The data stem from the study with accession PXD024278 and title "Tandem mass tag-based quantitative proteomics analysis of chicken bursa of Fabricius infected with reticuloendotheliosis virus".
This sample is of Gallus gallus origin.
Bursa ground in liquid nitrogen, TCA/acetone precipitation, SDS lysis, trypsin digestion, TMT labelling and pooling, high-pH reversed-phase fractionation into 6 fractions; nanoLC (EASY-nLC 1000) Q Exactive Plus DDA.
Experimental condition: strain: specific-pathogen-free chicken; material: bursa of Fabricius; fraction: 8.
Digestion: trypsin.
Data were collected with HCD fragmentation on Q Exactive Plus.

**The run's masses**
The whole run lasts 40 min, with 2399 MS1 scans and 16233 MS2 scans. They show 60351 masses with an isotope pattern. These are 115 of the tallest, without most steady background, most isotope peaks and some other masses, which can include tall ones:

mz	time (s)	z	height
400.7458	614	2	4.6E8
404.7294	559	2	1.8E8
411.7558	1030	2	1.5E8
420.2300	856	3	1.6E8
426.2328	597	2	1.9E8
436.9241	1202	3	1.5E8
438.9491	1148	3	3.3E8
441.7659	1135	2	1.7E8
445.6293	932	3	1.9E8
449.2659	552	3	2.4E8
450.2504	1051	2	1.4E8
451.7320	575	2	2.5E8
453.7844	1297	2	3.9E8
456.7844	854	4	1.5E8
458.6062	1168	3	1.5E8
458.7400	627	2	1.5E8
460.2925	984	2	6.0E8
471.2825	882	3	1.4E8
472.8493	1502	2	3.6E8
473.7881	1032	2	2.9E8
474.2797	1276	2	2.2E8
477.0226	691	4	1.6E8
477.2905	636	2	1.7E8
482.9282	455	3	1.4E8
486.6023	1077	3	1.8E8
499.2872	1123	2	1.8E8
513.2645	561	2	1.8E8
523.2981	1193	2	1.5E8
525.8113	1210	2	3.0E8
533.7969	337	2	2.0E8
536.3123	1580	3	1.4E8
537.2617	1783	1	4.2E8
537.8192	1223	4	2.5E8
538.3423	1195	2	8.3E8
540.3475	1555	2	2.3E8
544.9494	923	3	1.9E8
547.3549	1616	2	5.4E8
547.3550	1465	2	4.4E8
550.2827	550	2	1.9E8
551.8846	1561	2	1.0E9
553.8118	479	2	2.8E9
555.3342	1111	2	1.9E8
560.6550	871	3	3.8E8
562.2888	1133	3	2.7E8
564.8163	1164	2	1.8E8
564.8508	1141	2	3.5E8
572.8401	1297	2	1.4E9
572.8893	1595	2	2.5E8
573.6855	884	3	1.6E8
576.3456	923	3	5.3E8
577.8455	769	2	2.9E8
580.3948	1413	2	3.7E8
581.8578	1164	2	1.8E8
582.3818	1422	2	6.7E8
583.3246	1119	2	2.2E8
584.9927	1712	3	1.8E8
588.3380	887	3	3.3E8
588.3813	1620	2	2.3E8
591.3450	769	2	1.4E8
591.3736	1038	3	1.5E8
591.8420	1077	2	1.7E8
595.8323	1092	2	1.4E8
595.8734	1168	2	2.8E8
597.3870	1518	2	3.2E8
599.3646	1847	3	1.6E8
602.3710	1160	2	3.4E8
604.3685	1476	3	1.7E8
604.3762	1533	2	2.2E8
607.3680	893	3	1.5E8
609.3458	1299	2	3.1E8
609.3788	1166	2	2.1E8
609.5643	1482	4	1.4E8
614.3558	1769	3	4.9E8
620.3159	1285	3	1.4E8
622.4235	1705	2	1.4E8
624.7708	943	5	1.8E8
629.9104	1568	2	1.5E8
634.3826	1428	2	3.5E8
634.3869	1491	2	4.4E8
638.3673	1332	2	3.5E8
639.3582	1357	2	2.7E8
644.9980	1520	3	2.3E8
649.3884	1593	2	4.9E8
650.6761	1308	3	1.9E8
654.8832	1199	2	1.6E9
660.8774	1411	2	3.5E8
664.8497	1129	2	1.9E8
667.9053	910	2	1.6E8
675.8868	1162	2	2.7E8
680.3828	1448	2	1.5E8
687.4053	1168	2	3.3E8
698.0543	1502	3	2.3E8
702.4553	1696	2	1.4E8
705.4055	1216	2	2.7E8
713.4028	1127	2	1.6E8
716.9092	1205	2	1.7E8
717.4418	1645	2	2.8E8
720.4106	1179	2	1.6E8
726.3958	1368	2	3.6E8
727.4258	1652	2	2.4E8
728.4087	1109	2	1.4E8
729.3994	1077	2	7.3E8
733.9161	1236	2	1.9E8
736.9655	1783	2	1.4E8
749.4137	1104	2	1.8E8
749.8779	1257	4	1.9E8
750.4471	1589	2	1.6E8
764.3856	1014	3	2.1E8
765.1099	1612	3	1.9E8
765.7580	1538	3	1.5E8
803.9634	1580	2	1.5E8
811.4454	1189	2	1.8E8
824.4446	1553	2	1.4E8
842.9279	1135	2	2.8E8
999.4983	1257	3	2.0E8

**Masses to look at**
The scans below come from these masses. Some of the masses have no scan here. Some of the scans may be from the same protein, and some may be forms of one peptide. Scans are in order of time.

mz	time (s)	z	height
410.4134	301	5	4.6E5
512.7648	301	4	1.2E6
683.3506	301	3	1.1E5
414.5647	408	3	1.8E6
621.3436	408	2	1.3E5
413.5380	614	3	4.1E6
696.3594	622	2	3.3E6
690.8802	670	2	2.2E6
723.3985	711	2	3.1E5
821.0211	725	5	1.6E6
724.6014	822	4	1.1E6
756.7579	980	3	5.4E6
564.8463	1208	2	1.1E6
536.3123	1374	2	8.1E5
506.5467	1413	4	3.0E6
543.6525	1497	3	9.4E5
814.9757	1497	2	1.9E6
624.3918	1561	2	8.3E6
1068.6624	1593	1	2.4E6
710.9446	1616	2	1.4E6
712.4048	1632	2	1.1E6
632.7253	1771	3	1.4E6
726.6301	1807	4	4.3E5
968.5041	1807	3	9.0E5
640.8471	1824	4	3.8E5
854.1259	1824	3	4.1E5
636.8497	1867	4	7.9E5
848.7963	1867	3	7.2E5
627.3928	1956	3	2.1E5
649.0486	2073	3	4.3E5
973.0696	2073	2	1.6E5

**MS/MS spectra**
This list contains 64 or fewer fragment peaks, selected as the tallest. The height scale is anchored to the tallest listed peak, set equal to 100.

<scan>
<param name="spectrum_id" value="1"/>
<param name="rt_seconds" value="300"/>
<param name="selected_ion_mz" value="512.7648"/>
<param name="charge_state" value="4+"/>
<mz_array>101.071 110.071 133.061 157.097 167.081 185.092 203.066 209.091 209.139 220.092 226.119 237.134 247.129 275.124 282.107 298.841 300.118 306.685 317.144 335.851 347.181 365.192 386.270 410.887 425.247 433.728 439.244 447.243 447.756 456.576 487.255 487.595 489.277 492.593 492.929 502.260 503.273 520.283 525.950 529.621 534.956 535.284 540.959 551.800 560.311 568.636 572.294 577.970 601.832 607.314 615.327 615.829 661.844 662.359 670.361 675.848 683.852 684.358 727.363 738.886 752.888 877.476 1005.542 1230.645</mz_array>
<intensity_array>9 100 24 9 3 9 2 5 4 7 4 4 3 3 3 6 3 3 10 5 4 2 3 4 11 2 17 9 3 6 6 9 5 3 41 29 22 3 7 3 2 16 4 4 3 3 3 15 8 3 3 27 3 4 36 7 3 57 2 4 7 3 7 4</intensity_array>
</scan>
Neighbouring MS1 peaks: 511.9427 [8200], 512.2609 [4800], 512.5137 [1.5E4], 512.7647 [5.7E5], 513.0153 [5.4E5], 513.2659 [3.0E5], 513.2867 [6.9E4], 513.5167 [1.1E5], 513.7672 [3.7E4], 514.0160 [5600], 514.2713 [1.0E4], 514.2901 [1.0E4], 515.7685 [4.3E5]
Suggested sequence: (tmt)-RPEQHQPQHHVQPSN
Chance of being right: 99%
From: LIM and SH3 domain protein 1 (LASP1, A0A8V1AAK7)
Fragment assignments: Imm-Q (101.071); Imm-H (110.071); y1 (133.061); PS-CO internal (157.097); PS-H2O internal (167.081); PS internal (185.092); y2-NH3 (203.066); HV-CO internal (209.139); y2 (220.092); QP internal (226.119); HV internal (237.134); HH-CO internal (247.129); HH internal (275.124); y3-NH3 (300.118); b3 2+ (306.685); y3 (317.144); b6 3+ (335.851); HVQ internal (365.192); b1 (386.270); b8 3+ (410.887); b5 2+ (439.244); b9 3+ (456.576); b10 3+ (502.260); b6 2+ (503.273); b11 3+ (535.284); b7 2+ (551.800); b12 3+ (577.970); b8-NH3 2+ (607.314); b8 2+ (615.829); b9-NH3 2+ (675.848); b9 2+ (684.358); PQHHVQ internal (727.363); b10 2+ (752.888); b5 (877.476); b6 (1005.542); b8 (1230.645)

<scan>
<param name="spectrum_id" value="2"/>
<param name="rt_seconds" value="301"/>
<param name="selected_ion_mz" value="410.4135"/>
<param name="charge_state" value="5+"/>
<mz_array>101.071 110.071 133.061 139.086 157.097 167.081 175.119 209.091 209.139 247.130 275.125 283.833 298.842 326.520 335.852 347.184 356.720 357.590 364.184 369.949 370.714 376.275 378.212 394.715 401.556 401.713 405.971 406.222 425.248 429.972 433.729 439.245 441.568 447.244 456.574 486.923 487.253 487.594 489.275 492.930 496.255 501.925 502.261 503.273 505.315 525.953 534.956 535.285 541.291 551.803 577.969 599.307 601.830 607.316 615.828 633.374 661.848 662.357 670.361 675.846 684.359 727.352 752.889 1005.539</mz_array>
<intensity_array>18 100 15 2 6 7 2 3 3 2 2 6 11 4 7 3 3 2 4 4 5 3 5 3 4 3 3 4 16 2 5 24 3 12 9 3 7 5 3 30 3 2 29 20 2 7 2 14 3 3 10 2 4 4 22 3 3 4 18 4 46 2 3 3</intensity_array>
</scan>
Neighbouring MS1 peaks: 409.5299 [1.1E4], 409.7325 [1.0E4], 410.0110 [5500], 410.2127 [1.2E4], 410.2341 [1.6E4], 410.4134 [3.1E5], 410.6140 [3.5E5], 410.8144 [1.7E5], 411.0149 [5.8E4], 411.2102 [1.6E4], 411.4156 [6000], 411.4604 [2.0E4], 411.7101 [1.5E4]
The same neutral mass as scan 1, at another charge and at about the same time. Recurring here: that scan's b8 2+, b9 2+, b9 3+, b10 2+, b10 3+, b11 3+, b12 3+ and y1.
Suggested sequence: (tmt)-RPEQHQPQHHVQPSN
Chance of being right: 99%
From: LIM and SH3 domain protein 1 (LASP1, A0A8V1AAK7)
Fragment assignments: Imm-Q (101.071); Imm-H (110.071); y1 (133.061); HH-CO internal (247.130); HH internal (275.125); b6 3+ (335.852); b4 2+ (370.714); b5 2+ (439.245); b9 3+ (456.574); b10 3+ (502.261); b6 2+ (503.273); b11 3+ (535.285); b7 2+ (551.803); b12 3+ (577.969); PQHHV internal (599.307); b8-NH3 2+ (607.316); b8 2+ (615.828); b9-NH3 2+ (675.846); b9 2+ (684.359); b10 2+ (752.889); b6 (1005.539)

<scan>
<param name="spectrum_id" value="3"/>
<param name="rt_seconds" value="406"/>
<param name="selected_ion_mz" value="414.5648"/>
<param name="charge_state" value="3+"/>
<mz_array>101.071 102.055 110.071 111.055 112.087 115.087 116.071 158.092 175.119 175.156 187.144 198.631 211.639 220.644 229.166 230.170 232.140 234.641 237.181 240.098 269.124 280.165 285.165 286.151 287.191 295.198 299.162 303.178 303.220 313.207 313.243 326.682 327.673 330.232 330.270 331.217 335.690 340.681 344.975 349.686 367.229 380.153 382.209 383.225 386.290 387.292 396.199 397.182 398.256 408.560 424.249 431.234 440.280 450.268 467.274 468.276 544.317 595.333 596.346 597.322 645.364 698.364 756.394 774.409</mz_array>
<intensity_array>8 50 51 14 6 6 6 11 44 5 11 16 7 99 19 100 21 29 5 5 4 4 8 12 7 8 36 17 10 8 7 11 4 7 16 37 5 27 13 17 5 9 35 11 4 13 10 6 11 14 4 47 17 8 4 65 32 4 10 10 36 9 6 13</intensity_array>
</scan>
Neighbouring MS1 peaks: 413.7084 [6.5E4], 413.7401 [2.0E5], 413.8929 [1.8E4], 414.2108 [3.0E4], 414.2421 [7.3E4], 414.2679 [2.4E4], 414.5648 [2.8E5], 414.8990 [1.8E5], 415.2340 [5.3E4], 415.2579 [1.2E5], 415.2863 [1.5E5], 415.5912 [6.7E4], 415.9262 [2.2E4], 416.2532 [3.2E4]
Suggested sequence: (tmt)-THETIQQR
Chance of being right: 99%
From: Nuclear receptor corepressor 2 (NCOR2, A0A8V1A155)
Fragment assignments: Imm-Q (101.071); Imm-E (102.055); Imm-H (110.071); Imm-R-NH3 (112.087); y1-NH3 (158.092); y1 (175.119); tag ion (230.170); b2 2+ (234.641); y2-H2O (285.165); y2-NH3 (286.151); b3 2+ (299.162); y2 (303.178); a1 (303.220); b1 (331.217); b4-H2O 2+ (340.681); b4 2+ (349.686); prec-H2O 3+ (408.560); y3 (431.234); a2 (440.280); b2-H2O (450.268); b2 (468.276); y4 (544.317); b3 (597.322); y5 (645.364); b4 (698.364); y6-H2O (756.394); y6 (774.409)

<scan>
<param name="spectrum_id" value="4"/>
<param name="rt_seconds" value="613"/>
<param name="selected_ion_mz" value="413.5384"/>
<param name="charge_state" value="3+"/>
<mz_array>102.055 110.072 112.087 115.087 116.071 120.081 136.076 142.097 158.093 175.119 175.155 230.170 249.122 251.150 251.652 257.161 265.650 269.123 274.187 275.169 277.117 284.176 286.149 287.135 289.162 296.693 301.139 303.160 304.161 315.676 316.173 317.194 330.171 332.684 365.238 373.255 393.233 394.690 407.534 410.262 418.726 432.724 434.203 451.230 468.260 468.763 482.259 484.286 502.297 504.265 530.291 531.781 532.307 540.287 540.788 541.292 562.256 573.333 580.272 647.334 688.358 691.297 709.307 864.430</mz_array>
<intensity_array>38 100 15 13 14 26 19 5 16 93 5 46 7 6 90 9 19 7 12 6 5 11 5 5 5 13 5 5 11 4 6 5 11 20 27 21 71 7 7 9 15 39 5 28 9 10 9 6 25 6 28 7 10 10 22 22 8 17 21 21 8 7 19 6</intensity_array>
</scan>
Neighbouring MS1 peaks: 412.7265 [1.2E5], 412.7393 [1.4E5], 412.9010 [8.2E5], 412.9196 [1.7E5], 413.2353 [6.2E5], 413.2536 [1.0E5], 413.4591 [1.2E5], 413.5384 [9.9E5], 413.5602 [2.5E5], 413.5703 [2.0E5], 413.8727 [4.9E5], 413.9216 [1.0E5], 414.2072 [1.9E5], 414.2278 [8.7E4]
Suggested sequence: (tmt)-YHEEFER
Chance of being right: 99%
From: LIM and SH3 domain protein 1 (LASP1, A0A8V1AAK7)
Fragment assignments: Imm-E (102.055); Imm-H (110.072); Imm-R-NH3 (112.087); Imm-F (120.081); Imm-Y (136.076); y1-NH3 (158.093); y1 (175.119); tag ion (230.170); EF-CO internal (249.122); b2 2+ (265.650); EF internal (277.117); y2-H2O (286.149); y2-NH3 (287.135); y2 (304.161); b3 2+ (330.171); a1 (365.238); b1 (393.233); b4 2+ (394.690); prec-H2O 3+ (407.534); y3-NH3 (434.203); y3 (451.230); a2 (502.297); b2 (530.291); y4-H2O (562.256); y4 (580.272); y5-H2O (691.297); y5 (709.307)

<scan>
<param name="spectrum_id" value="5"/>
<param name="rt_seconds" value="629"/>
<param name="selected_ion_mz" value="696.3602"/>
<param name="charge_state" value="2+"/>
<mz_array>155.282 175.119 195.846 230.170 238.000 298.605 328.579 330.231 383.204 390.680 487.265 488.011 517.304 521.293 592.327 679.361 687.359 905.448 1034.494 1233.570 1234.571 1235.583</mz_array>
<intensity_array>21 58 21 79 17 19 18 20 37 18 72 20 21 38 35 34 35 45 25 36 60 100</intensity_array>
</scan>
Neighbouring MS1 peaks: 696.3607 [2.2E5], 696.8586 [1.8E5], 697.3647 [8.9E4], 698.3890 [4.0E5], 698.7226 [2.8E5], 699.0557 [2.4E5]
Suggested sequence: (tmt)-GAYASPESPQR
Chance of being right: 90%
From: BAG cochaperone 3 (BAG3, A0A8V0X9C2)
Fragment assignments: y1 (175.119); tag ion (230.170); a2 (330.231); y3-NH3 (383.204); y4 (487.265); b3 (521.293); b4 (592.327); b5 (679.361); prec-H2O 2+ (687.359); b7 (905.448); y9 (1034.494)

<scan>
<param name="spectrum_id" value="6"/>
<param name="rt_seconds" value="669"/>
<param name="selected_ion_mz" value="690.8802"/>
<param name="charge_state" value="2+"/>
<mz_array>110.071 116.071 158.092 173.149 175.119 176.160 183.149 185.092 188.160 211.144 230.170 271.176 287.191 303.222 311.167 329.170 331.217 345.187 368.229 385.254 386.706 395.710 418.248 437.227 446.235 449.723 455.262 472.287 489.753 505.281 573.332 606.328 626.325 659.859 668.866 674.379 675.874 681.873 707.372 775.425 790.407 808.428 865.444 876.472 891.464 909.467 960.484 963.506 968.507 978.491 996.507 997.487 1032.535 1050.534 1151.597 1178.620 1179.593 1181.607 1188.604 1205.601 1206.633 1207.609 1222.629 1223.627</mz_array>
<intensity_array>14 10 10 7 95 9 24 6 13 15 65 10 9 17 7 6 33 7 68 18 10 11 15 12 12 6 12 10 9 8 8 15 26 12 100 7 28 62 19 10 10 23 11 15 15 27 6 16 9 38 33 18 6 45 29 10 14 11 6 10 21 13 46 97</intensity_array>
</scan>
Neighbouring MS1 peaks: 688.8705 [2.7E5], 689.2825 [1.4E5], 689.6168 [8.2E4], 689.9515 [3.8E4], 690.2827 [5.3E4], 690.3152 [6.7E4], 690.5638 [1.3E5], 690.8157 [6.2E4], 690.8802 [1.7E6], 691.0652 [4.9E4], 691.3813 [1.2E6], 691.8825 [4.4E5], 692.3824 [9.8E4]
Suggested sequence: (tmt)-TSSTTTTSPIR
Chance of being right: 99%
From: Nuclear receptor corepressor 2 (NCOR2, A0A8V1A155)
Fragment assignments: y1-NH3 (158.092); y1 (175.119); PI-CO internal (183.149); SP internal (185.092); PI internal (211.144); tag ion (230.170); y2-NH3 (271.176); a1 (303.222); b1 (331.217); y3-NH3 (368.229); y3 (385.254); b2 (418.248); y4-NH3 (455.262); y4 (472.287); b3 (505.281); y5 (573.332); b4 (606.328); y6 (674.379); prec-H2O 2+ (681.873); b5 (707.372); y7 (775.425); b6-H2O (790.407); b6 (808.428); y8 (876.472); b7-H2O (891.464); b7 (909.467); y9 (963.506); a8 (968.507); b8-H2O (978.491); b8 (996.507); y10-H2O (1032.535); y10 (1050.534); b10 (1206.633)

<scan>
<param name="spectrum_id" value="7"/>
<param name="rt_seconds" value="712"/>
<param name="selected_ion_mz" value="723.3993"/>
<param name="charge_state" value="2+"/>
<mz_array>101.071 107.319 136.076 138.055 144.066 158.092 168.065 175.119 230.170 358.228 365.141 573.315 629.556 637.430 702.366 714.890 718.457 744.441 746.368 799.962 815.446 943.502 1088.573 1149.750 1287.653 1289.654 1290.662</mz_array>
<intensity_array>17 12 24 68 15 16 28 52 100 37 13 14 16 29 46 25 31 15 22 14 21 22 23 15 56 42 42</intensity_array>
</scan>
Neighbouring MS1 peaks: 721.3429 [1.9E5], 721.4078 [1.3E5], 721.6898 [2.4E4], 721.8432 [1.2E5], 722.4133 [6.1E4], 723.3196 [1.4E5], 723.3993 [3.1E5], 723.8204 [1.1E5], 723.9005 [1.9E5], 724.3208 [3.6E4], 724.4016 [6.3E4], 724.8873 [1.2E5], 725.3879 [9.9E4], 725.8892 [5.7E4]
Suggested sequence: (tmt)-QQSELQSQIR
Chance of being right: 99%
From: LIM and SH3 domain protein 1 (LASP1, A0A8V1AAK7)
Fragment assignments: Imm-Q (101.071); y1-NH3 (158.092); y1 (175.119); tag ion (230.170); b1 (358.228); b3 (573.315); b4 (702.366); prec-NH3 2+ (714.890); y6 (744.441); b5 (815.446); b6 (943.502); y9 (1088.573)

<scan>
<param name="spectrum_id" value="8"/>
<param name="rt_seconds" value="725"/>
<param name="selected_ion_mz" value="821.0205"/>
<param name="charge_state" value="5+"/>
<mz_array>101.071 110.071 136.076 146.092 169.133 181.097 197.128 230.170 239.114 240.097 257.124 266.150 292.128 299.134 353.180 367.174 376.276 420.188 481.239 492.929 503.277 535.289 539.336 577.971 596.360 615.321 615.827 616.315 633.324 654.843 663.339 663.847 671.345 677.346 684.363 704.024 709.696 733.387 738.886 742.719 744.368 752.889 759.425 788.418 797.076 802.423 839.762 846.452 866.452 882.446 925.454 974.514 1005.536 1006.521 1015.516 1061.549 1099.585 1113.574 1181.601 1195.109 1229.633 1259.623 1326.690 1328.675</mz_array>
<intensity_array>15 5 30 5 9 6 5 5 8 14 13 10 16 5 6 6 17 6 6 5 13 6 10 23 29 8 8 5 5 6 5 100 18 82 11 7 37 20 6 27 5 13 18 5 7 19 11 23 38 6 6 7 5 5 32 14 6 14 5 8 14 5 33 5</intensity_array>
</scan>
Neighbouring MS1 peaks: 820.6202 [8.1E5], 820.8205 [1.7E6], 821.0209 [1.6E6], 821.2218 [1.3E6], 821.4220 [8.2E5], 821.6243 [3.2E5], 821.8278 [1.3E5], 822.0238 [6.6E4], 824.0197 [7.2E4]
Suggested sequence: (tmt)-RPEQHQPQHHVQPSNPVYQQQPPASQSYGYK(tmt) picked at isotope +2
Chance of being right: 98%
From: LIM and SH3 domain protein 1 (LASP1, A0A8V1AAK7)
Fragment assignments: Imm-Q (101.071); Imm-H (110.071); Imm-Y (136.076); PV-CO internal (169.133); PV internal (197.128); tag ion (230.170); QQ internal (257.124); PPA internal (266.150); YQ internal (292.128); PSN internal (299.134); PPAS internal (353.180); y1 (376.276); YQQ internal (420.188); PPASQ internal (481.239); b6 2+ (503.277); b11 3+ (535.289); y2 (539.336); b12 3+ (577.971); y3 (596.360); y9 2+ (615.321); b8 2+ (615.827); y10-H2O 2+ (654.843); y10 2+ (663.847); b15 3+ (677.346); b9 2+ (684.363); b16 3+ (709.696); b17 3+ (742.719); b10-NH3 2+ (744.368); b10 2+ (752.889); y4 (759.425); b18 3+ (797.076); b11 2+ (802.423); b19 3+ (839.762); y5 (846.452); b12 2+ (866.452); b20 3+ (882.446); y6 (974.514); b6 (1005.536); b15 2+ (1015.516); y7 (1061.549); b17 2+ (1113.574); b18 2+ (1195.109); y9 (1229.633); y10 (1326.690)

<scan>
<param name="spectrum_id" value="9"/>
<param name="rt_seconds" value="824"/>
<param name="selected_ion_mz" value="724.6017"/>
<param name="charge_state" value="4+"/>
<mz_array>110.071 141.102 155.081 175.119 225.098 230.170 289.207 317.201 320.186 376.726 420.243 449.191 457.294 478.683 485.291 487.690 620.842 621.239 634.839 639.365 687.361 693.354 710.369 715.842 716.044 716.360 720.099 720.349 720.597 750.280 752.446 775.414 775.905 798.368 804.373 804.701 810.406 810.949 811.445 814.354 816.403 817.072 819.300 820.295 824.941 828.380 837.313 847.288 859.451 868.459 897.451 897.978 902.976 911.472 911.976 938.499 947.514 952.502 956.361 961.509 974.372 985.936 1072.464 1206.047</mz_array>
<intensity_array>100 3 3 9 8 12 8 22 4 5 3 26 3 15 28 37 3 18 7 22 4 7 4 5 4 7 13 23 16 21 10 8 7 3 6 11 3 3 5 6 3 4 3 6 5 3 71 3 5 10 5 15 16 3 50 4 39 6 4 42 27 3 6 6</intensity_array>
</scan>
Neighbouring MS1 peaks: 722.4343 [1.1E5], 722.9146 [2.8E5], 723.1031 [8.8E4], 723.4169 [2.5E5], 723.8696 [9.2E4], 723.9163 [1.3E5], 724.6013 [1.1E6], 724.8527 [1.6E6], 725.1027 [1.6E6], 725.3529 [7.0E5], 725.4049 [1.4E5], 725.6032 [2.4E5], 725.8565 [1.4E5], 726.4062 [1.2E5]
Suggested sequence: (tmt)-SPAPGLSSGERPPSVSSVHSEGDC(cam)NR
Chance of being right: 99%
From: Nuclear receptor corepressor 2 (NCOR2, A0A8V1A155)
Fragment assignments: Imm-H (110.071); PG internal (155.081); y1 (175.119); y3 2+ (225.098); tag ion (230.170); a1 (289.207); b1 (317.201); y3 (449.191); a3 (457.294); y8-H2O 2+ (478.683); b3 (485.291); y8 2+ (487.690); y5 (621.239); b11 2+ (634.839); b5 (639.365); b20 3+ (716.044); prec-H2O 4+ (720.099); prec-NH3 4+ (720.349); prec-NH3 4+ iso1 (720.597); y6 (750.280); b6 (752.446); b14 2+ (775.414); y23 3+ (804.373); y23 3+ iso1 (804.701); y15 2+ (814.354); b23 3+ (816.403); y7-H2O (819.300); b15 2+ (824.941); y7 (837.313); b16-H2O 2+ (859.451); b16 2+ (868.459); b17-H2O 2+ (902.976); b17 2+ (911.976); b18-H2O 2+ (952.502); y8-H2O (956.361); b18 2+ (961.509); y8 (974.372); y20 2+ (1072.464); y23 2+ (1206.047)

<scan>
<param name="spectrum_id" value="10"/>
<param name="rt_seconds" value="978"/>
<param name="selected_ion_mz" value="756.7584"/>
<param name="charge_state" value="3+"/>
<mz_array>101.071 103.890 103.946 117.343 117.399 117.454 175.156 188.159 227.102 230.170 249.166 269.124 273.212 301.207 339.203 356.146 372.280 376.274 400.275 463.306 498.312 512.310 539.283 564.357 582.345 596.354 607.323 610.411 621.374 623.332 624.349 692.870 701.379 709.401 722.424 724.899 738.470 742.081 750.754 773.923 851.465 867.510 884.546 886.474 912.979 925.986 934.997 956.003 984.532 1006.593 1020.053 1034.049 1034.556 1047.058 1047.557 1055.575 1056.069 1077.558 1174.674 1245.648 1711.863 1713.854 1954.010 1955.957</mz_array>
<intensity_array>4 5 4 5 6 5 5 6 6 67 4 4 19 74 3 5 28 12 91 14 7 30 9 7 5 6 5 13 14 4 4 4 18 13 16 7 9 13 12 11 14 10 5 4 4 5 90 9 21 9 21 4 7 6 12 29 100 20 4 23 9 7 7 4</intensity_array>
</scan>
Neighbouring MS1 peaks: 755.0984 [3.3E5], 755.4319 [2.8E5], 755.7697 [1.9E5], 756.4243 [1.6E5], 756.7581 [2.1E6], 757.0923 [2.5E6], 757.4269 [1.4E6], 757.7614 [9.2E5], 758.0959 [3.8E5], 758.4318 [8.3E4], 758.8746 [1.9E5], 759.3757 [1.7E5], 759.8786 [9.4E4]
Suggested sequence: (tmt)-AVPLQERPAPEETGTSK(tmt)
Chance of being right: 99%
From: BAG cochaperone 3 (BAG3, A0A8V0X9C2)
Fragment assignments: Imm-Q (101.071); PE internal (227.102); tag ion (230.170); a1 (273.212); b1 (301.207); PLQ internal (339.203); PEE internal (356.146); a2 (372.280); y1 (376.274); b2 (400.275); y2 (463.306); b7 2+ (512.310); y8 2+ (539.283); y3 (564.357); b9 2+ (596.354); b4 (610.411); y4 (621.374); y10 2+ (623.332); PLQER internal (624.349); y11-NH3 2+ (692.870); y11 2+ (701.379); b11 2+ (709.401); y5 (722.424); b5 (738.470); prec-H2O 3+ (750.754); b12 2+ (773.923); y6 (851.465); b6 (867.510); y14 2+ (886.474); y15-H2O 2+ (925.986); y15 2+ (934.997); y16 2+ (984.532); b7-NH3 (1006.593); y8 (1077.558); b9-NH3 (1174.674); y10 (1245.648)

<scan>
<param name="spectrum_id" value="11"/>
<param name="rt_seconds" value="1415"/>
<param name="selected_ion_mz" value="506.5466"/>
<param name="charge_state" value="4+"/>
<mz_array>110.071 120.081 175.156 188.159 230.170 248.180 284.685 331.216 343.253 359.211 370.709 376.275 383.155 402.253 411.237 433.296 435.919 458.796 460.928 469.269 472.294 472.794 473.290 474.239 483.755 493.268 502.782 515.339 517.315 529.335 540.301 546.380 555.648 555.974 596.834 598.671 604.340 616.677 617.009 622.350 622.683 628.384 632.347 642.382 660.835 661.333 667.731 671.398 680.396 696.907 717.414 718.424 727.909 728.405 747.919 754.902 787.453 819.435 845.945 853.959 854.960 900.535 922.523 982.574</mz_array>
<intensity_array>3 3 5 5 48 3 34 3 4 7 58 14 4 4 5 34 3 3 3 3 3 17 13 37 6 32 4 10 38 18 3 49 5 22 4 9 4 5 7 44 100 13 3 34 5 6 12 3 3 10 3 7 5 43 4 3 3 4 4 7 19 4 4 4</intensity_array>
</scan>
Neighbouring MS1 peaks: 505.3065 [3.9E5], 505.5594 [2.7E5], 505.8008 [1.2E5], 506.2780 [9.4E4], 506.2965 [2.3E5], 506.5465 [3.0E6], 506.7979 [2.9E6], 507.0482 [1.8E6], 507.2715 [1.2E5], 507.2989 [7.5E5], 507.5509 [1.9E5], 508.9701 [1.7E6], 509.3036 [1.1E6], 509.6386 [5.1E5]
Suggested sequence: not identified

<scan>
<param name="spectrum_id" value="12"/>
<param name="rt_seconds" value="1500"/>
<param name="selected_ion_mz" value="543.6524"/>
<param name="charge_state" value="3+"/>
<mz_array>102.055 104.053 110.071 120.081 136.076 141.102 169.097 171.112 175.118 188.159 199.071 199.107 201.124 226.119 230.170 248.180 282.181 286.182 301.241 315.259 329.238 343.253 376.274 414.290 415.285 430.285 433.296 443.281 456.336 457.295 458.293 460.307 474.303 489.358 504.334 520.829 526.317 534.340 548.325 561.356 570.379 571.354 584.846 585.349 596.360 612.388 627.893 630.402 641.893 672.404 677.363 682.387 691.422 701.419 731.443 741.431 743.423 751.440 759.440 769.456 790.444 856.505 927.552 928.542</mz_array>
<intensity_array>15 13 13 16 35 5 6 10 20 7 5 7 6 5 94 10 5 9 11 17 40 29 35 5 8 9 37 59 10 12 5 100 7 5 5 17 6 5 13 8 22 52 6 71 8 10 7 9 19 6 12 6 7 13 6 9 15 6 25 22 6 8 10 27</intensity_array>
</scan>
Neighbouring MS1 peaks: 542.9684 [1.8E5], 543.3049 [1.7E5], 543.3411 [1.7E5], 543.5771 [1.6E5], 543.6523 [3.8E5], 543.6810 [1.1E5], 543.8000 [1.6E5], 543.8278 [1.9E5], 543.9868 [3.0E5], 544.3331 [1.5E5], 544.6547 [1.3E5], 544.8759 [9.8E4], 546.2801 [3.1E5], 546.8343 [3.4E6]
Suggested sequence: (tmt)-IISSETPTPSVLR
Chance of being right: 99%
From: Nuclear receptor corepressor 2 (NCOR2, A0A8V1A155)
Fragment assignments: Imm-E (102.055); y1 (175.118); tag ion (230.170); y5 2+ (286.182); a1 (315.259); b1 (343.253); b2 (456.336); y4 (474.303); y5 (571.354); b4-H2O (612.388); b4 (630.402); y6 (672.404); b5-H2O (741.431); y7-H2O (751.440); b5 (759.440); y7 (769.456)

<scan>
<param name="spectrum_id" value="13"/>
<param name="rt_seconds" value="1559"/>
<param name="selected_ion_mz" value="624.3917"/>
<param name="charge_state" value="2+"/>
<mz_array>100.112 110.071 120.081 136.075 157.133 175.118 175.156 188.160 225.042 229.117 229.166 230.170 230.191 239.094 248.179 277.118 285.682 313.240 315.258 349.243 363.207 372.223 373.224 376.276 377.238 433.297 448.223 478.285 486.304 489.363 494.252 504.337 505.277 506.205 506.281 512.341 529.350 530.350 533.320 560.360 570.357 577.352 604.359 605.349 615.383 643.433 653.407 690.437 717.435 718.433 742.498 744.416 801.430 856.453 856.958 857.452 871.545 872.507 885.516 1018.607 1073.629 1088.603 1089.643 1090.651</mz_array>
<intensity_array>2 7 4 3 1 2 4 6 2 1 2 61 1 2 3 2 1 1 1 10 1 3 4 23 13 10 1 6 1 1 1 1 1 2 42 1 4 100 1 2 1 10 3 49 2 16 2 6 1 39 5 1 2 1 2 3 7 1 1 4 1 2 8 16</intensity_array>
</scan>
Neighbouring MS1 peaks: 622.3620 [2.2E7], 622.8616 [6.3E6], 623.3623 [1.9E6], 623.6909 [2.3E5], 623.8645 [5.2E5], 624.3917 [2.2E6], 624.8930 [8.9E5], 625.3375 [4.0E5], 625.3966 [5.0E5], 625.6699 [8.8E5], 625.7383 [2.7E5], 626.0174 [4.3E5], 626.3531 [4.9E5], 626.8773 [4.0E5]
Suggested sequence: (tmt)-FEVIPGK(tmt)
Chance of being right: 99%
From: Microprocessor complex subunit DGCR8 (DGCR8, A0A1D5PPX8)
Fragment assignments: Imm-F (120.081); EV internal (229.117); tag ion (230.170); a1 (349.243); y1 (376.276); b1 (377.238); y2 (433.297); a2 (478.285); b2 (506.281); y3-H2O (512.341); y3 (530.350); a3 (577.352); b3 (605.349); prec-H2O 2+ (615.383); y4 (643.433); a4 (690.437); b4 (718.433); y5 (742.498); y6 (871.545); b6 (872.507)

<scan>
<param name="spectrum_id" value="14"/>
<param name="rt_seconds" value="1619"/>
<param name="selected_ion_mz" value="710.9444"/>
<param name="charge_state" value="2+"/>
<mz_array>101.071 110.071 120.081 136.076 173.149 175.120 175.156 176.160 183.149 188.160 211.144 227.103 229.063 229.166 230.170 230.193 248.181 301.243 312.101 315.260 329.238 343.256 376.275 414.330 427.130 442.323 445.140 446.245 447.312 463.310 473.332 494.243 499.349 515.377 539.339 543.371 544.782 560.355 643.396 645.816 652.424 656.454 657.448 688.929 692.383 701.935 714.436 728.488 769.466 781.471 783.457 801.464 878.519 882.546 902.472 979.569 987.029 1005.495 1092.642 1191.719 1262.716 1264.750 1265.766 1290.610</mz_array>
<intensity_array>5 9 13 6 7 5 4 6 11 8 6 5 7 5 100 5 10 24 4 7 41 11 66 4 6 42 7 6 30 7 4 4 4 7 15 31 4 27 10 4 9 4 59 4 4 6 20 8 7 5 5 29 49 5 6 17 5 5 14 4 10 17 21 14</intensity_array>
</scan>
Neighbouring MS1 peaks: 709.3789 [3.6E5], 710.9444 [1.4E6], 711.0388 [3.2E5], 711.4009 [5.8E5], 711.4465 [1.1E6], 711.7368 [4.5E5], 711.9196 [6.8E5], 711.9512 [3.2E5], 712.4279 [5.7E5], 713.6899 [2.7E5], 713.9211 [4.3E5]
Suggested sequence: (tmt)-VLTPELYK(tmt)
Chance of being right: 99%
From: Creatine kinase M-type (CKM, P00565)
Fragment assignments: Imm-Y (136.076); tag ion (230.170); a1 (301.243); b1 (329.238); y1 (376.275); a2 (414.330); b2 (442.323); a3 (515.377); y2 (539.339); b3 (543.371); y3 (652.424); prec-H2O 2+ (701.935); b5 (769.466); y4 (781.471); y5 (878.519); b6 (882.546); y6 (979.569); y7 (1092.642)

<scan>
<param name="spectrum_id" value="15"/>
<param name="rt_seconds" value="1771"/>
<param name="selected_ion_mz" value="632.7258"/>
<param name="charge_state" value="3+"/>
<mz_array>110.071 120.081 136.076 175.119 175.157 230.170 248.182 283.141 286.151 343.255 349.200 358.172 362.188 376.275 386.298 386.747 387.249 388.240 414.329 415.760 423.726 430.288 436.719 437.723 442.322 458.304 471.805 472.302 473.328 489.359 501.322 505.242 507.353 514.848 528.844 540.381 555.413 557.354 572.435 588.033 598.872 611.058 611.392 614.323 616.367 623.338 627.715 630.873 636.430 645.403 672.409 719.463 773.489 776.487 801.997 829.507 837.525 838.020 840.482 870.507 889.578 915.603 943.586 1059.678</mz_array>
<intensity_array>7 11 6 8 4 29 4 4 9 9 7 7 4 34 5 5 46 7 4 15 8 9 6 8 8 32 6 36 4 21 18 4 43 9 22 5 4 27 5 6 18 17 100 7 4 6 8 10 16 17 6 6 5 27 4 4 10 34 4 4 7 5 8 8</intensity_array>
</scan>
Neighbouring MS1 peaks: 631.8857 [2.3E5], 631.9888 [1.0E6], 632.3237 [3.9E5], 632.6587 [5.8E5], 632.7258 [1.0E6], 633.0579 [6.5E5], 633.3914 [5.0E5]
Suggested sequence: (tmt)-K(tmt)ADGLLGM(ox)FLK(tmt)
Chance of being right: 99%
From: ER membrane protein complex subunit 1 (EMC1, Q5ZL00)
Fragment assignments: Imm-F (120.081); tag ion (230.170); y1 (376.275); b3 2+ (387.249); b4 2+ (415.760); b5 2+ (472.302); y2 (489.359); b6 2+ (528.844); b7 2+ (557.354); prec-CH4SO 3+ (611.392); b8 2+ (630.873); y3 (636.430); y4-CH4SO (719.463); b3 (773.489); y5-CH4SO (776.487); y5 (840.482); y8-CH4SO (1059.678)

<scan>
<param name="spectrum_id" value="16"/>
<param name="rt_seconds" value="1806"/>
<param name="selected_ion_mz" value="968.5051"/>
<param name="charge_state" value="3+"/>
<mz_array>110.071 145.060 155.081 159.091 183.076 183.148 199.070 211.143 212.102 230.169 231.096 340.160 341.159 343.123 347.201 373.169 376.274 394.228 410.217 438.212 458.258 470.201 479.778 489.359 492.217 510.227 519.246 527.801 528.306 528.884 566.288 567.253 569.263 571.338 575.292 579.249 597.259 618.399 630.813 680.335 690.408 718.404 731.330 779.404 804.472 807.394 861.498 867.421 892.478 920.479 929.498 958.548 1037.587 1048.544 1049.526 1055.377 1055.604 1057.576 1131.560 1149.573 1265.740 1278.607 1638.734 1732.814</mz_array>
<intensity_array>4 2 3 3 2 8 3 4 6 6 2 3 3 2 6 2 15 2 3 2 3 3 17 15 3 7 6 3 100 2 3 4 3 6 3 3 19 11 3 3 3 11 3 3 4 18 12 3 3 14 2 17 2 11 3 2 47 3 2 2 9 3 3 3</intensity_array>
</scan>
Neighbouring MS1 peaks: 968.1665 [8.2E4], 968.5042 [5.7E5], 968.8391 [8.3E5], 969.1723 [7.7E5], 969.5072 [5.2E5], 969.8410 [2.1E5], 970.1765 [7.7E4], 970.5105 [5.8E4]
Suggested sequence: (ac)-SAATHSPLLQTESGSEPLPPGWEIK(tmt)
Chance of being right: 99%
From: BAG cochaperone 3 (BAG3, A0A8V0X9C2)
Fragment assignments: Imm-H (110.071); SG internal (145.060); PG internal (155.081); Imm-W (159.091); b2-H2O (183.076); PL-CO internal (183.148); PL internal (211.143); tag ion (230.169); TE internal (231.096); PGW internal (341.159); b4 (373.169); y1 (376.274); y4-NH3 2+ (394.228); PPGW internal (438.212); PGWE internal (470.201); y6 2+ (479.778); y2 (489.359); b5-H2O (492.217); b5 (510.227); y7 2+ (528.306); b11-H2O 2+ (566.288); PPGWE internal (567.253); a6 (569.263); b11 2+ (575.292); b6-H2O (579.249); b6 (597.259); y3 (618.399); b12-H2O 2+ (630.813); PPGWEI internal (680.335); a8 (779.404); y4 (804.472); b8 (807.394); y5 (861.498); a9 (892.478); b9 (920.479); y6 (958.548); y7-H2O (1037.587); b10 (1048.544); y7 (1055.604); b11-H2O (1131.560); b11 (1149.573); y9 (1265.740); b16 (1638.734)

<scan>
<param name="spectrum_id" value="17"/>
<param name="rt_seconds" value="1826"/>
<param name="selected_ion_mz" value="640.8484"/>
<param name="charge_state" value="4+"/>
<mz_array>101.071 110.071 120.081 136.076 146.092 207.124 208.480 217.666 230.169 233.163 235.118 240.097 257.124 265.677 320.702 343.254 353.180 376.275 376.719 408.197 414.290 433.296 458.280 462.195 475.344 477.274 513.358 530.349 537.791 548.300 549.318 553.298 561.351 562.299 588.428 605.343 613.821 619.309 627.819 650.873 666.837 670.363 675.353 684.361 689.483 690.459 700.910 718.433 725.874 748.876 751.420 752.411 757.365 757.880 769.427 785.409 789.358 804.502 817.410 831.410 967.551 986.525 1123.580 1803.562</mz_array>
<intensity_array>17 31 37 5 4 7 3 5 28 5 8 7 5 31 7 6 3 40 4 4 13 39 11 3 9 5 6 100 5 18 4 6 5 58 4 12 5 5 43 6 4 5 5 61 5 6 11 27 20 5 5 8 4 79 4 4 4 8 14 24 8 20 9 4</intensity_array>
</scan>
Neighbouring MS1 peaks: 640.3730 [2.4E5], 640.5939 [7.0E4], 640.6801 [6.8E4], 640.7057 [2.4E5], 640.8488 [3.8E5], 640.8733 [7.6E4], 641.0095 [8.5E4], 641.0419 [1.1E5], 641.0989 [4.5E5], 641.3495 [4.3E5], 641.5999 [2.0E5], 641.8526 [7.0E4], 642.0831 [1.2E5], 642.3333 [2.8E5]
Suggested sequence: (tmt)-ALVQTEDHMLM(ox)FLQQPGK(tmt)
Chance of being right: 98%
From: ER membrane protein complex subunit 1 (EMC1, Q5ZL00)
Fragment assignments: Imm-Q (101.071); Imm-H (110.071); Imm-F (120.081); tag ion (230.169); QQ internal (257.124); y3 2+ (265.677); y1 (376.275); LM(ox)F internal (408.197); b2 (414.290); y2 (433.296); b3 (513.358); y3 (530.349); b8-H2O 2+ (553.298); b8 2+ (562.299); b9-NH3 2+ (619.309); b9 2+ (627.819); b10-H2O 2+ (675.353); b10 2+ (684.361); b11-H2O 2+ (748.876); b11 2+ (757.880); b12 2+ (831.410); b7 (986.525)

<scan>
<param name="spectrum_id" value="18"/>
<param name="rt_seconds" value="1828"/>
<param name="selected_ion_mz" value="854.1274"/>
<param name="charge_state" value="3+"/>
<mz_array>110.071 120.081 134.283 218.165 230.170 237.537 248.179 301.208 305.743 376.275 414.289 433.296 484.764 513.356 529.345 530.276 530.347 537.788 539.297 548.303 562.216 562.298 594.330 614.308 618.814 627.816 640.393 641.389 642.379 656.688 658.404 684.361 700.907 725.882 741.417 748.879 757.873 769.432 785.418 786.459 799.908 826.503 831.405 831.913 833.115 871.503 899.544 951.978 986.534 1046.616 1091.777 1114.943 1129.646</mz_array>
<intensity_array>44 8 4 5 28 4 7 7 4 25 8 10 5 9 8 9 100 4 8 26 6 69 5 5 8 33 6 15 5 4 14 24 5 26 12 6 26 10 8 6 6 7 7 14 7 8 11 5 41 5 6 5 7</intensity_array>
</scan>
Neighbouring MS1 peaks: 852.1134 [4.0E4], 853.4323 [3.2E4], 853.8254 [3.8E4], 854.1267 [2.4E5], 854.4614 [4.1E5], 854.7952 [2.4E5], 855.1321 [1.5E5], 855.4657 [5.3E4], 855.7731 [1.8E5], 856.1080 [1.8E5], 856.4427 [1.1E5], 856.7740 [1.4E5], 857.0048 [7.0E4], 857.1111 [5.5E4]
The same neutral mass as scan 17, in a different charge state and at about the same time. Shared peaks include scan 17's b8 2+, b9 2+, b10 2+, b11 2+, b12 2+, y1, y2 and y3.
Suggested sequence: (tmt)-ALVQTEDHMLM(ox)FLQQPGK(tmt)
Chance of being right: 99%
From: ER membrane protein complex subunit 1 (EMC1, Q5ZL00)
Fragment assignments: Imm-H (110.071); Imm-F (120.081); tag ion (230.170); b1 (301.208); y1 (376.275); b2 (414.289); y2 (433.296); b3 (513.356); y3 (530.347); b8 2+ (562.298); b9-H2O 2+ (618.814); b9 2+ (627.816); y4-H2O (640.393); y4 (658.404); b10 2+ (684.361); b11-H2O 2+ (748.879); b11 2+ (757.873); y5-NH3 (769.432); y5 (786.459); b12 2+ (831.405); b12 2+ iso1 (831.913); b6 (871.503); y6 (899.544); b14 2+ (951.978); b7 (986.534); y7 (1046.616); y8-CH4SO (1129.646)

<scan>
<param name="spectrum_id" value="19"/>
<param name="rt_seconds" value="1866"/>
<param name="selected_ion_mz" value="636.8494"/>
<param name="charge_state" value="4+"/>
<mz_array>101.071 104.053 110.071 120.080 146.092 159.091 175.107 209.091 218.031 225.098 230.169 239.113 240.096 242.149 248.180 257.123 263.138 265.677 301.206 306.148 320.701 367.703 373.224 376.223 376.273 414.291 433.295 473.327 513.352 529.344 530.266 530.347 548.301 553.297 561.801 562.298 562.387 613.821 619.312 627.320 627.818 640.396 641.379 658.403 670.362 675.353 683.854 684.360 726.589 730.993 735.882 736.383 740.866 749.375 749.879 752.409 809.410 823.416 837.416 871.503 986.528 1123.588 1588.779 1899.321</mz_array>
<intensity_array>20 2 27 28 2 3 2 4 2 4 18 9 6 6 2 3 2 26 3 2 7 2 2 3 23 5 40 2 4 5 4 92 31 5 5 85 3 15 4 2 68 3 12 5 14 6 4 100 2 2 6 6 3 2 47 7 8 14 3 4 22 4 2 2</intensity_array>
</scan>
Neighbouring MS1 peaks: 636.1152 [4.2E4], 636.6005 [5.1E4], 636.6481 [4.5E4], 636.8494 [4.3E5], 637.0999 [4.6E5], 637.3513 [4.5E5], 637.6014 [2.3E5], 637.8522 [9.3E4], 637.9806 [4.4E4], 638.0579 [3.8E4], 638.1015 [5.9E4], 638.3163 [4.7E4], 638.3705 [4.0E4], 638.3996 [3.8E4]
Compared with scan 18, the neutral mass is about 15.99 Da lighter. Shared peaks include scan 18's b7, b8 2+, b9 2+, b10 2+, y1, y2, y3 and y4. Moved by the same mass, divided by the ion's charge: scan 18's b11 2+ to 749.879, b12 2+ to 823.416.
Suggested sequence: (tmt)-ALVQTEDHMLMFLQQPGK(tmt)
Chance of being right: 99%
From: ER membrane protein complex subunit 1 (EMC1, Q5ZL00)
Fragment assignments: Imm-Q (101.071); Imm-M (104.053); Imm-H (110.071); Imm-F (120.080); tag ion (230.169); LQ internal (242.149); QQ internal (257.123); y3 2+ (265.677); b1 (301.206); y1 (376.273); b2 (414.291); y2 (433.295); b3 (513.352); y3 (530.347); b8-H2O 2+ (553.297); b8 2+ (562.298); b9 2+ (627.818); y4-H2O (640.396); y4-NH3 (641.379); y4 (658.403); b10-H2O 2+ (675.353); b10 2+ (684.360); b11 2+ (749.879); b12 2+ (823.416); b6 (871.503); b7 (986.528); b8 (1123.588)

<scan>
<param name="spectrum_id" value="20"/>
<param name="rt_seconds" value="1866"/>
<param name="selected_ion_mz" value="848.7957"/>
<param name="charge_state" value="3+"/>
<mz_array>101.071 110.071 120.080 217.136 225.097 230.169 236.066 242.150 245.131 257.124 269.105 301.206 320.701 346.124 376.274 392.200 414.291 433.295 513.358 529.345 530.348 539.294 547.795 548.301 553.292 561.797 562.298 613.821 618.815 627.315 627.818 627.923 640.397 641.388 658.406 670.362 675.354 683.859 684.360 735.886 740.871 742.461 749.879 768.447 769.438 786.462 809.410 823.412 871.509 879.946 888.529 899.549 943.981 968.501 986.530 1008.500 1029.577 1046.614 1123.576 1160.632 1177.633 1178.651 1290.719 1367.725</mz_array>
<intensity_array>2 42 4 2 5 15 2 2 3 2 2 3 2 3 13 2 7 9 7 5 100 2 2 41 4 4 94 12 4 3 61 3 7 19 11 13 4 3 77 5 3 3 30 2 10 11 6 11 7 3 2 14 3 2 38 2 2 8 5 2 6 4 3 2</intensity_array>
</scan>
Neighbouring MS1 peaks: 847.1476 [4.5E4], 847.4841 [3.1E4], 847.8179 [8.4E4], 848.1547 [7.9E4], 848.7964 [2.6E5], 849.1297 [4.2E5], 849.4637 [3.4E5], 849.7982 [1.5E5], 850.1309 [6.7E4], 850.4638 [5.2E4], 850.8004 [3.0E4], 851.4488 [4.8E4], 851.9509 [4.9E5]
The same neutral mass as scan 19, at another charge and at about the same time. Recurring here: scan 19's b9 2+, b10 2+, b11 2+, b12 2+, y1, y2, y3 and y4.
Suggested sequence: (tmt)-ALVQTEDHMLMFLQQPGK(tmt)
Chance of being right: 99%
From: ER membrane protein complex subunit 1 (EMC1, Q5ZL00)
Fragment assignments: Imm-Q (101.071); Imm-H (110.071); Imm-F (120.080); ML-CO internal (217.136); tag ion (230.169); LQ internal (242.150); ML internal (245.131); QQ internal (257.124); HM internal (269.105); b1 (301.206); TED internal (346.124); y1 (376.274); LMF internal (392.200); b2 (414.291); y2 (433.295); b3 (513.358); y3 (530.348); b8-H2O 2+ (553.292); b8 2+ (562.298); b9-H2O 2+ (618.815); b9 2+ (627.818); y4-H2O (640.397); y4 (658.406); b10-H2O 2+ (675.354); b10 2+ (684.360); b11-H2O 2+ (740.871); b5 (742.461); b11 2+ (749.879); y5-NH3 (769.438); y5 (786.462); b12 2+ (823.412); b6 (871.509); b13 2+ (879.946); y6 (899.549); b14 2+ (943.981); b7 (986.530); y7-NH3 (1029.577); y7 (1046.614); y8-NH3 (1160.632); b10 (1367.725)

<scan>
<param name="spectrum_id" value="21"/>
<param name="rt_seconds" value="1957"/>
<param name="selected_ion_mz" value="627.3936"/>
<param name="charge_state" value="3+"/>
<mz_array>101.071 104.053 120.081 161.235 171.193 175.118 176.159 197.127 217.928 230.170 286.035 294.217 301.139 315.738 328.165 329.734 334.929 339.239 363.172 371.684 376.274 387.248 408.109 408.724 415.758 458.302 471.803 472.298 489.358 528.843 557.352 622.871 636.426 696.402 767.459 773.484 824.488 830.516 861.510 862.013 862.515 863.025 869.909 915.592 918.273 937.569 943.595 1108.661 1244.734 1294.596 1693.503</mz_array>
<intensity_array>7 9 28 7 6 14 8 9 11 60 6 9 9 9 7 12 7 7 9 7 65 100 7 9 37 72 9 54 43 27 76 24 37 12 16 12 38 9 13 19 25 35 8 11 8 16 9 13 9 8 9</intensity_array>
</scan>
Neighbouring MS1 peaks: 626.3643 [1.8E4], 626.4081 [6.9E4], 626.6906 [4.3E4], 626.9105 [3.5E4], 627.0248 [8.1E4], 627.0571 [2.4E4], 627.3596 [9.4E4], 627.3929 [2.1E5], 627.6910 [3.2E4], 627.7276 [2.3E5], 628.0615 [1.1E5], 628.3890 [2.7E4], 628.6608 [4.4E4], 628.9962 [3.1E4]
Compared with scan 15, this peptide measures about 16.00 Da lighter. The peaks in common include that scan's b3 2+, b4 2+, b5 2+, b6 2+, b7 2+, y1, y2 and y3. Moved by the same mass, divided by the ion's charge: scan 15's b8 2+ to 622.871, y5 to 824.488.
Suggested sequence: (tmt)-K(tmt)ADGLLGMFLK(tmt)
Chance of being right: 99%
From: ER membrane protein complex subunit 1 (EMC1, Q5ZL00)
Fragment assignments: Imm-M (104.053); Imm-F (120.081); tag ion (230.170); b1 2+ (294.217); b2 2+ (329.734); y1 (376.274); b3 2+ (387.248); b4 2+ (415.758); b5 2+ (472.298); y2 (489.358); b6 2+ (528.843); b7 2+ (557.352); b8 2+ (622.871); y3 (636.426); b9 2+ (696.402); y4 (767.459); b3 (773.484); y5 (824.488); b4 (830.516); a5 (915.592); y6 (937.569); b5 (943.595); b8 (1244.734)

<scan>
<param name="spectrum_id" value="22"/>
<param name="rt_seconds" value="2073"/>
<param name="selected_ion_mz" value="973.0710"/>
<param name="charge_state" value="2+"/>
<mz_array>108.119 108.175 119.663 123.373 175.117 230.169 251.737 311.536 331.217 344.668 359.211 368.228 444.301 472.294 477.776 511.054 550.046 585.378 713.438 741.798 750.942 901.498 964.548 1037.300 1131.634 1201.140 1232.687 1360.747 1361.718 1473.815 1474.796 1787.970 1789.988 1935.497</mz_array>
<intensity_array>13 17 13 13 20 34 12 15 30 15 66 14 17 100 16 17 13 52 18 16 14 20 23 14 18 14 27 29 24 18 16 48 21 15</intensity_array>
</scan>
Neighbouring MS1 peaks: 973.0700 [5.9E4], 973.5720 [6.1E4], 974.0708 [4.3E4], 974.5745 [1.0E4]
Suggested sequence: (tmt)-ELIQTSAINFLTPLR
Chance of being right: 90%
From: Endophilin-B1 (SH3GLB1, Q5ZIR1)
Fragment assignments: y1 (175.117); tag ion (230.169); a1 (331.217); b1 (359.211); y3-NH3 (368.228); a2 (444.301); b2 (472.294); b3 (585.378); b4 (713.438); b6 (901.498); prec-NH3 2+ (964.548); y10 (1131.634); y11 (1232.687); y12 (1360.747); y13 (1473.815)

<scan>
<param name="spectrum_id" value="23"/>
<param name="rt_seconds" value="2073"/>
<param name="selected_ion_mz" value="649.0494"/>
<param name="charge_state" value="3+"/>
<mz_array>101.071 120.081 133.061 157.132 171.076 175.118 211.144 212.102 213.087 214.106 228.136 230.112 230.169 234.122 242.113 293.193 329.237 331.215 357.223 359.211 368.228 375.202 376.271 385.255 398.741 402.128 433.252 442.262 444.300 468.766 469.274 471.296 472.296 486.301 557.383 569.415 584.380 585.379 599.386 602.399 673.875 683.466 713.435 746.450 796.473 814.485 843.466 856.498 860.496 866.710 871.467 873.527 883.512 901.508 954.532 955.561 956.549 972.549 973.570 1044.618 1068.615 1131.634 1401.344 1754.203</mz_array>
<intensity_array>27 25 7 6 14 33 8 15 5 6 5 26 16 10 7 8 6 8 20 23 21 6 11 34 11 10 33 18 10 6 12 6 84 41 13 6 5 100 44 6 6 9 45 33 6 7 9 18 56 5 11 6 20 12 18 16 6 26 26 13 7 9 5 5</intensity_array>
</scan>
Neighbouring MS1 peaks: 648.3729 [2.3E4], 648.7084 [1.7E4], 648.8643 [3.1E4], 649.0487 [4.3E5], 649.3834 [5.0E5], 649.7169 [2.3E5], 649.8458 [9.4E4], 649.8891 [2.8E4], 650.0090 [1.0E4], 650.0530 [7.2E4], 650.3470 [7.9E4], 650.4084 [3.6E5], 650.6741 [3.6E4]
Same neutral mass as scan 22, in a different charge state and at about the same time. Recurring here: that scan's b1, b2, b3, b4, b6, y1 and y10.
Suggested sequence: (tmt)-ELIQTSAINFLTPLR
Chance of being right: 99%
From: Endophilin-B1 (SH3GLB1, Q5ZIR1)
Fragment assignments: Imm-Q (101.071); Imm-F (120.081); y1 (175.118); PL internal (211.144); QT-H2O internal (212.102); QT internal (230.112); tag ion (230.169); a1 (331.215); b1 (359.211); y3-NH3 (368.228); INF internal (375.202); y3 (385.255); a2 (444.300); y4-NH3 (469.274); b2 (472.296); y4 (486.301); a3 (557.383); b3 (585.379); y5 (599.386); b4 (713.435); y6 (746.450); b5-H2O (796.473); b5 (814.485); y7-NH3 (843.466); y7 (860.496); b6-H2O (883.512); b6 (901.508); b7-H2O (954.532); y8-H2O (955.561); y8-NH3 (956.549); b7 (972.549); y8 (973.570); y9 (1044.618); b8-NH3 (1068.615); y10 (1131.634)

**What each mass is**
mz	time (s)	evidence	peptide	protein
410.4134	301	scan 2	(tmt)-RPEQHQPQHHVQPSN	LASP1
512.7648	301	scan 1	(tmt)-RPEQHQPQHHVQPSN	LASP1
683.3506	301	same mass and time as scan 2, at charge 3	(tmt)-RPEQHQPQHHVQPSN	LASP1
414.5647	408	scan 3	(tmt)-THETIQQR	NCOR2
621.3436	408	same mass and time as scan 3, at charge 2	(tmt)-THETIQQR	NCOR2
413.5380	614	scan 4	(tmt)-YHEEFER	LASP1
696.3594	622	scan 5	(tmt)-GAYASPESPQR	BAG3
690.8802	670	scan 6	(tmt)-TSSTTTTSPIR	NCOR2
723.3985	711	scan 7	(tmt)-QQSELQSQIR	LASP1
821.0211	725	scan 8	(tmt)-RPEQHQPQHHVQPSNPVYQQQPPASQSYGYK(tmt) picked at isotope +2	LASP1
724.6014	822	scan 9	(tmt)-SPAPGLSSGERPPSVSSVHSEGDC(cam)NR	NCOR2
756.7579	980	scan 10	(tmt)-AVPLQERPAPEETGTSK(tmt)	BAG3
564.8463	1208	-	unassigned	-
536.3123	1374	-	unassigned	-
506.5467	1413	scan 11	unassigned	-
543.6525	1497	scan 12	(tmt)-IISSETPTPSVLR	NCOR2
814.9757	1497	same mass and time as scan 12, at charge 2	(tmt)-IISSETPTPSVLR	NCOR2
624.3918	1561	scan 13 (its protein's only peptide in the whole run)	(tmt)-FEVIPGK(tmt)	DGCR8 (rests on one peptide)
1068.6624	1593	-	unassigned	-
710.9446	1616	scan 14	(tmt)-VLTPELYK(tmt)	CKM
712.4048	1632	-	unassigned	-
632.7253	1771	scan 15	(tmt)-K(tmt)ADGLLGM(ox)FLK(tmt)	EMC1
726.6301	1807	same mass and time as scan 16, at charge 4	(ac)-SAATHSPLLQTESGSEPLPPGWEIK(tmt)	BAG3
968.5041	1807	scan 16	(ac)-SAATHSPLLQTESGSEPLPPGWEIK(tmt)	BAG3
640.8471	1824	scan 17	(tmt)-ALVQTEDHMLM(ox)FLQQPGK(tmt)	EMC1
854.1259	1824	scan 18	(tmt)-ALVQTEDHMLM(ox)FLQQPGK(tmt)	EMC1
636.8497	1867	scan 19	(tmt)-ALVQTEDHMLMFLQQPGK(tmt)	EMC1
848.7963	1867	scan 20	(tmt)-ALVQTEDHMLMFLQQPGK(tmt)	EMC1
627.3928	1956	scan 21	(tmt)-K(tmt)ADGLLGMFLK(tmt)	EMC1
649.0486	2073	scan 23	(tmt)-ELIQTSAINFLTPLR	SH3GLB1
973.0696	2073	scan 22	(tmt)-ELIQTSAINFLTPLR	SH3GLB1

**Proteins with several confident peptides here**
- Scans 1, 2, 4, 7 and 8: 4 peptides of LIM and SH3 domain protein 1 (LASP1, A0A8V1AAK7). These scans cover residues 76-85, 122-128 and 154-184 of its 427 residues.
- Scans 3, 6, 9 and 12: 4 peptides of Nuclear receptor corepressor 2 (NCOR2, A0A8V1A155). These scans cover residues 1843-1850, 1861-1884 and 2391-2416 of its 2490 residues.
- Scans 5, 10 and 16: 3 peptides of BAG cochaperone 3 (BAG3, A0A8V0X9C2). These scans cover residues 2-26, 135-145 and 360-376 of its 543 residues.
- Scans 15, 17, 18, 19, 20 and 21: 2 peptides of ER membrane protein complex subunit 1 (EMC1, Q5ZL00). These scans cover residues 413-430 and 466-476 of its 983 residues.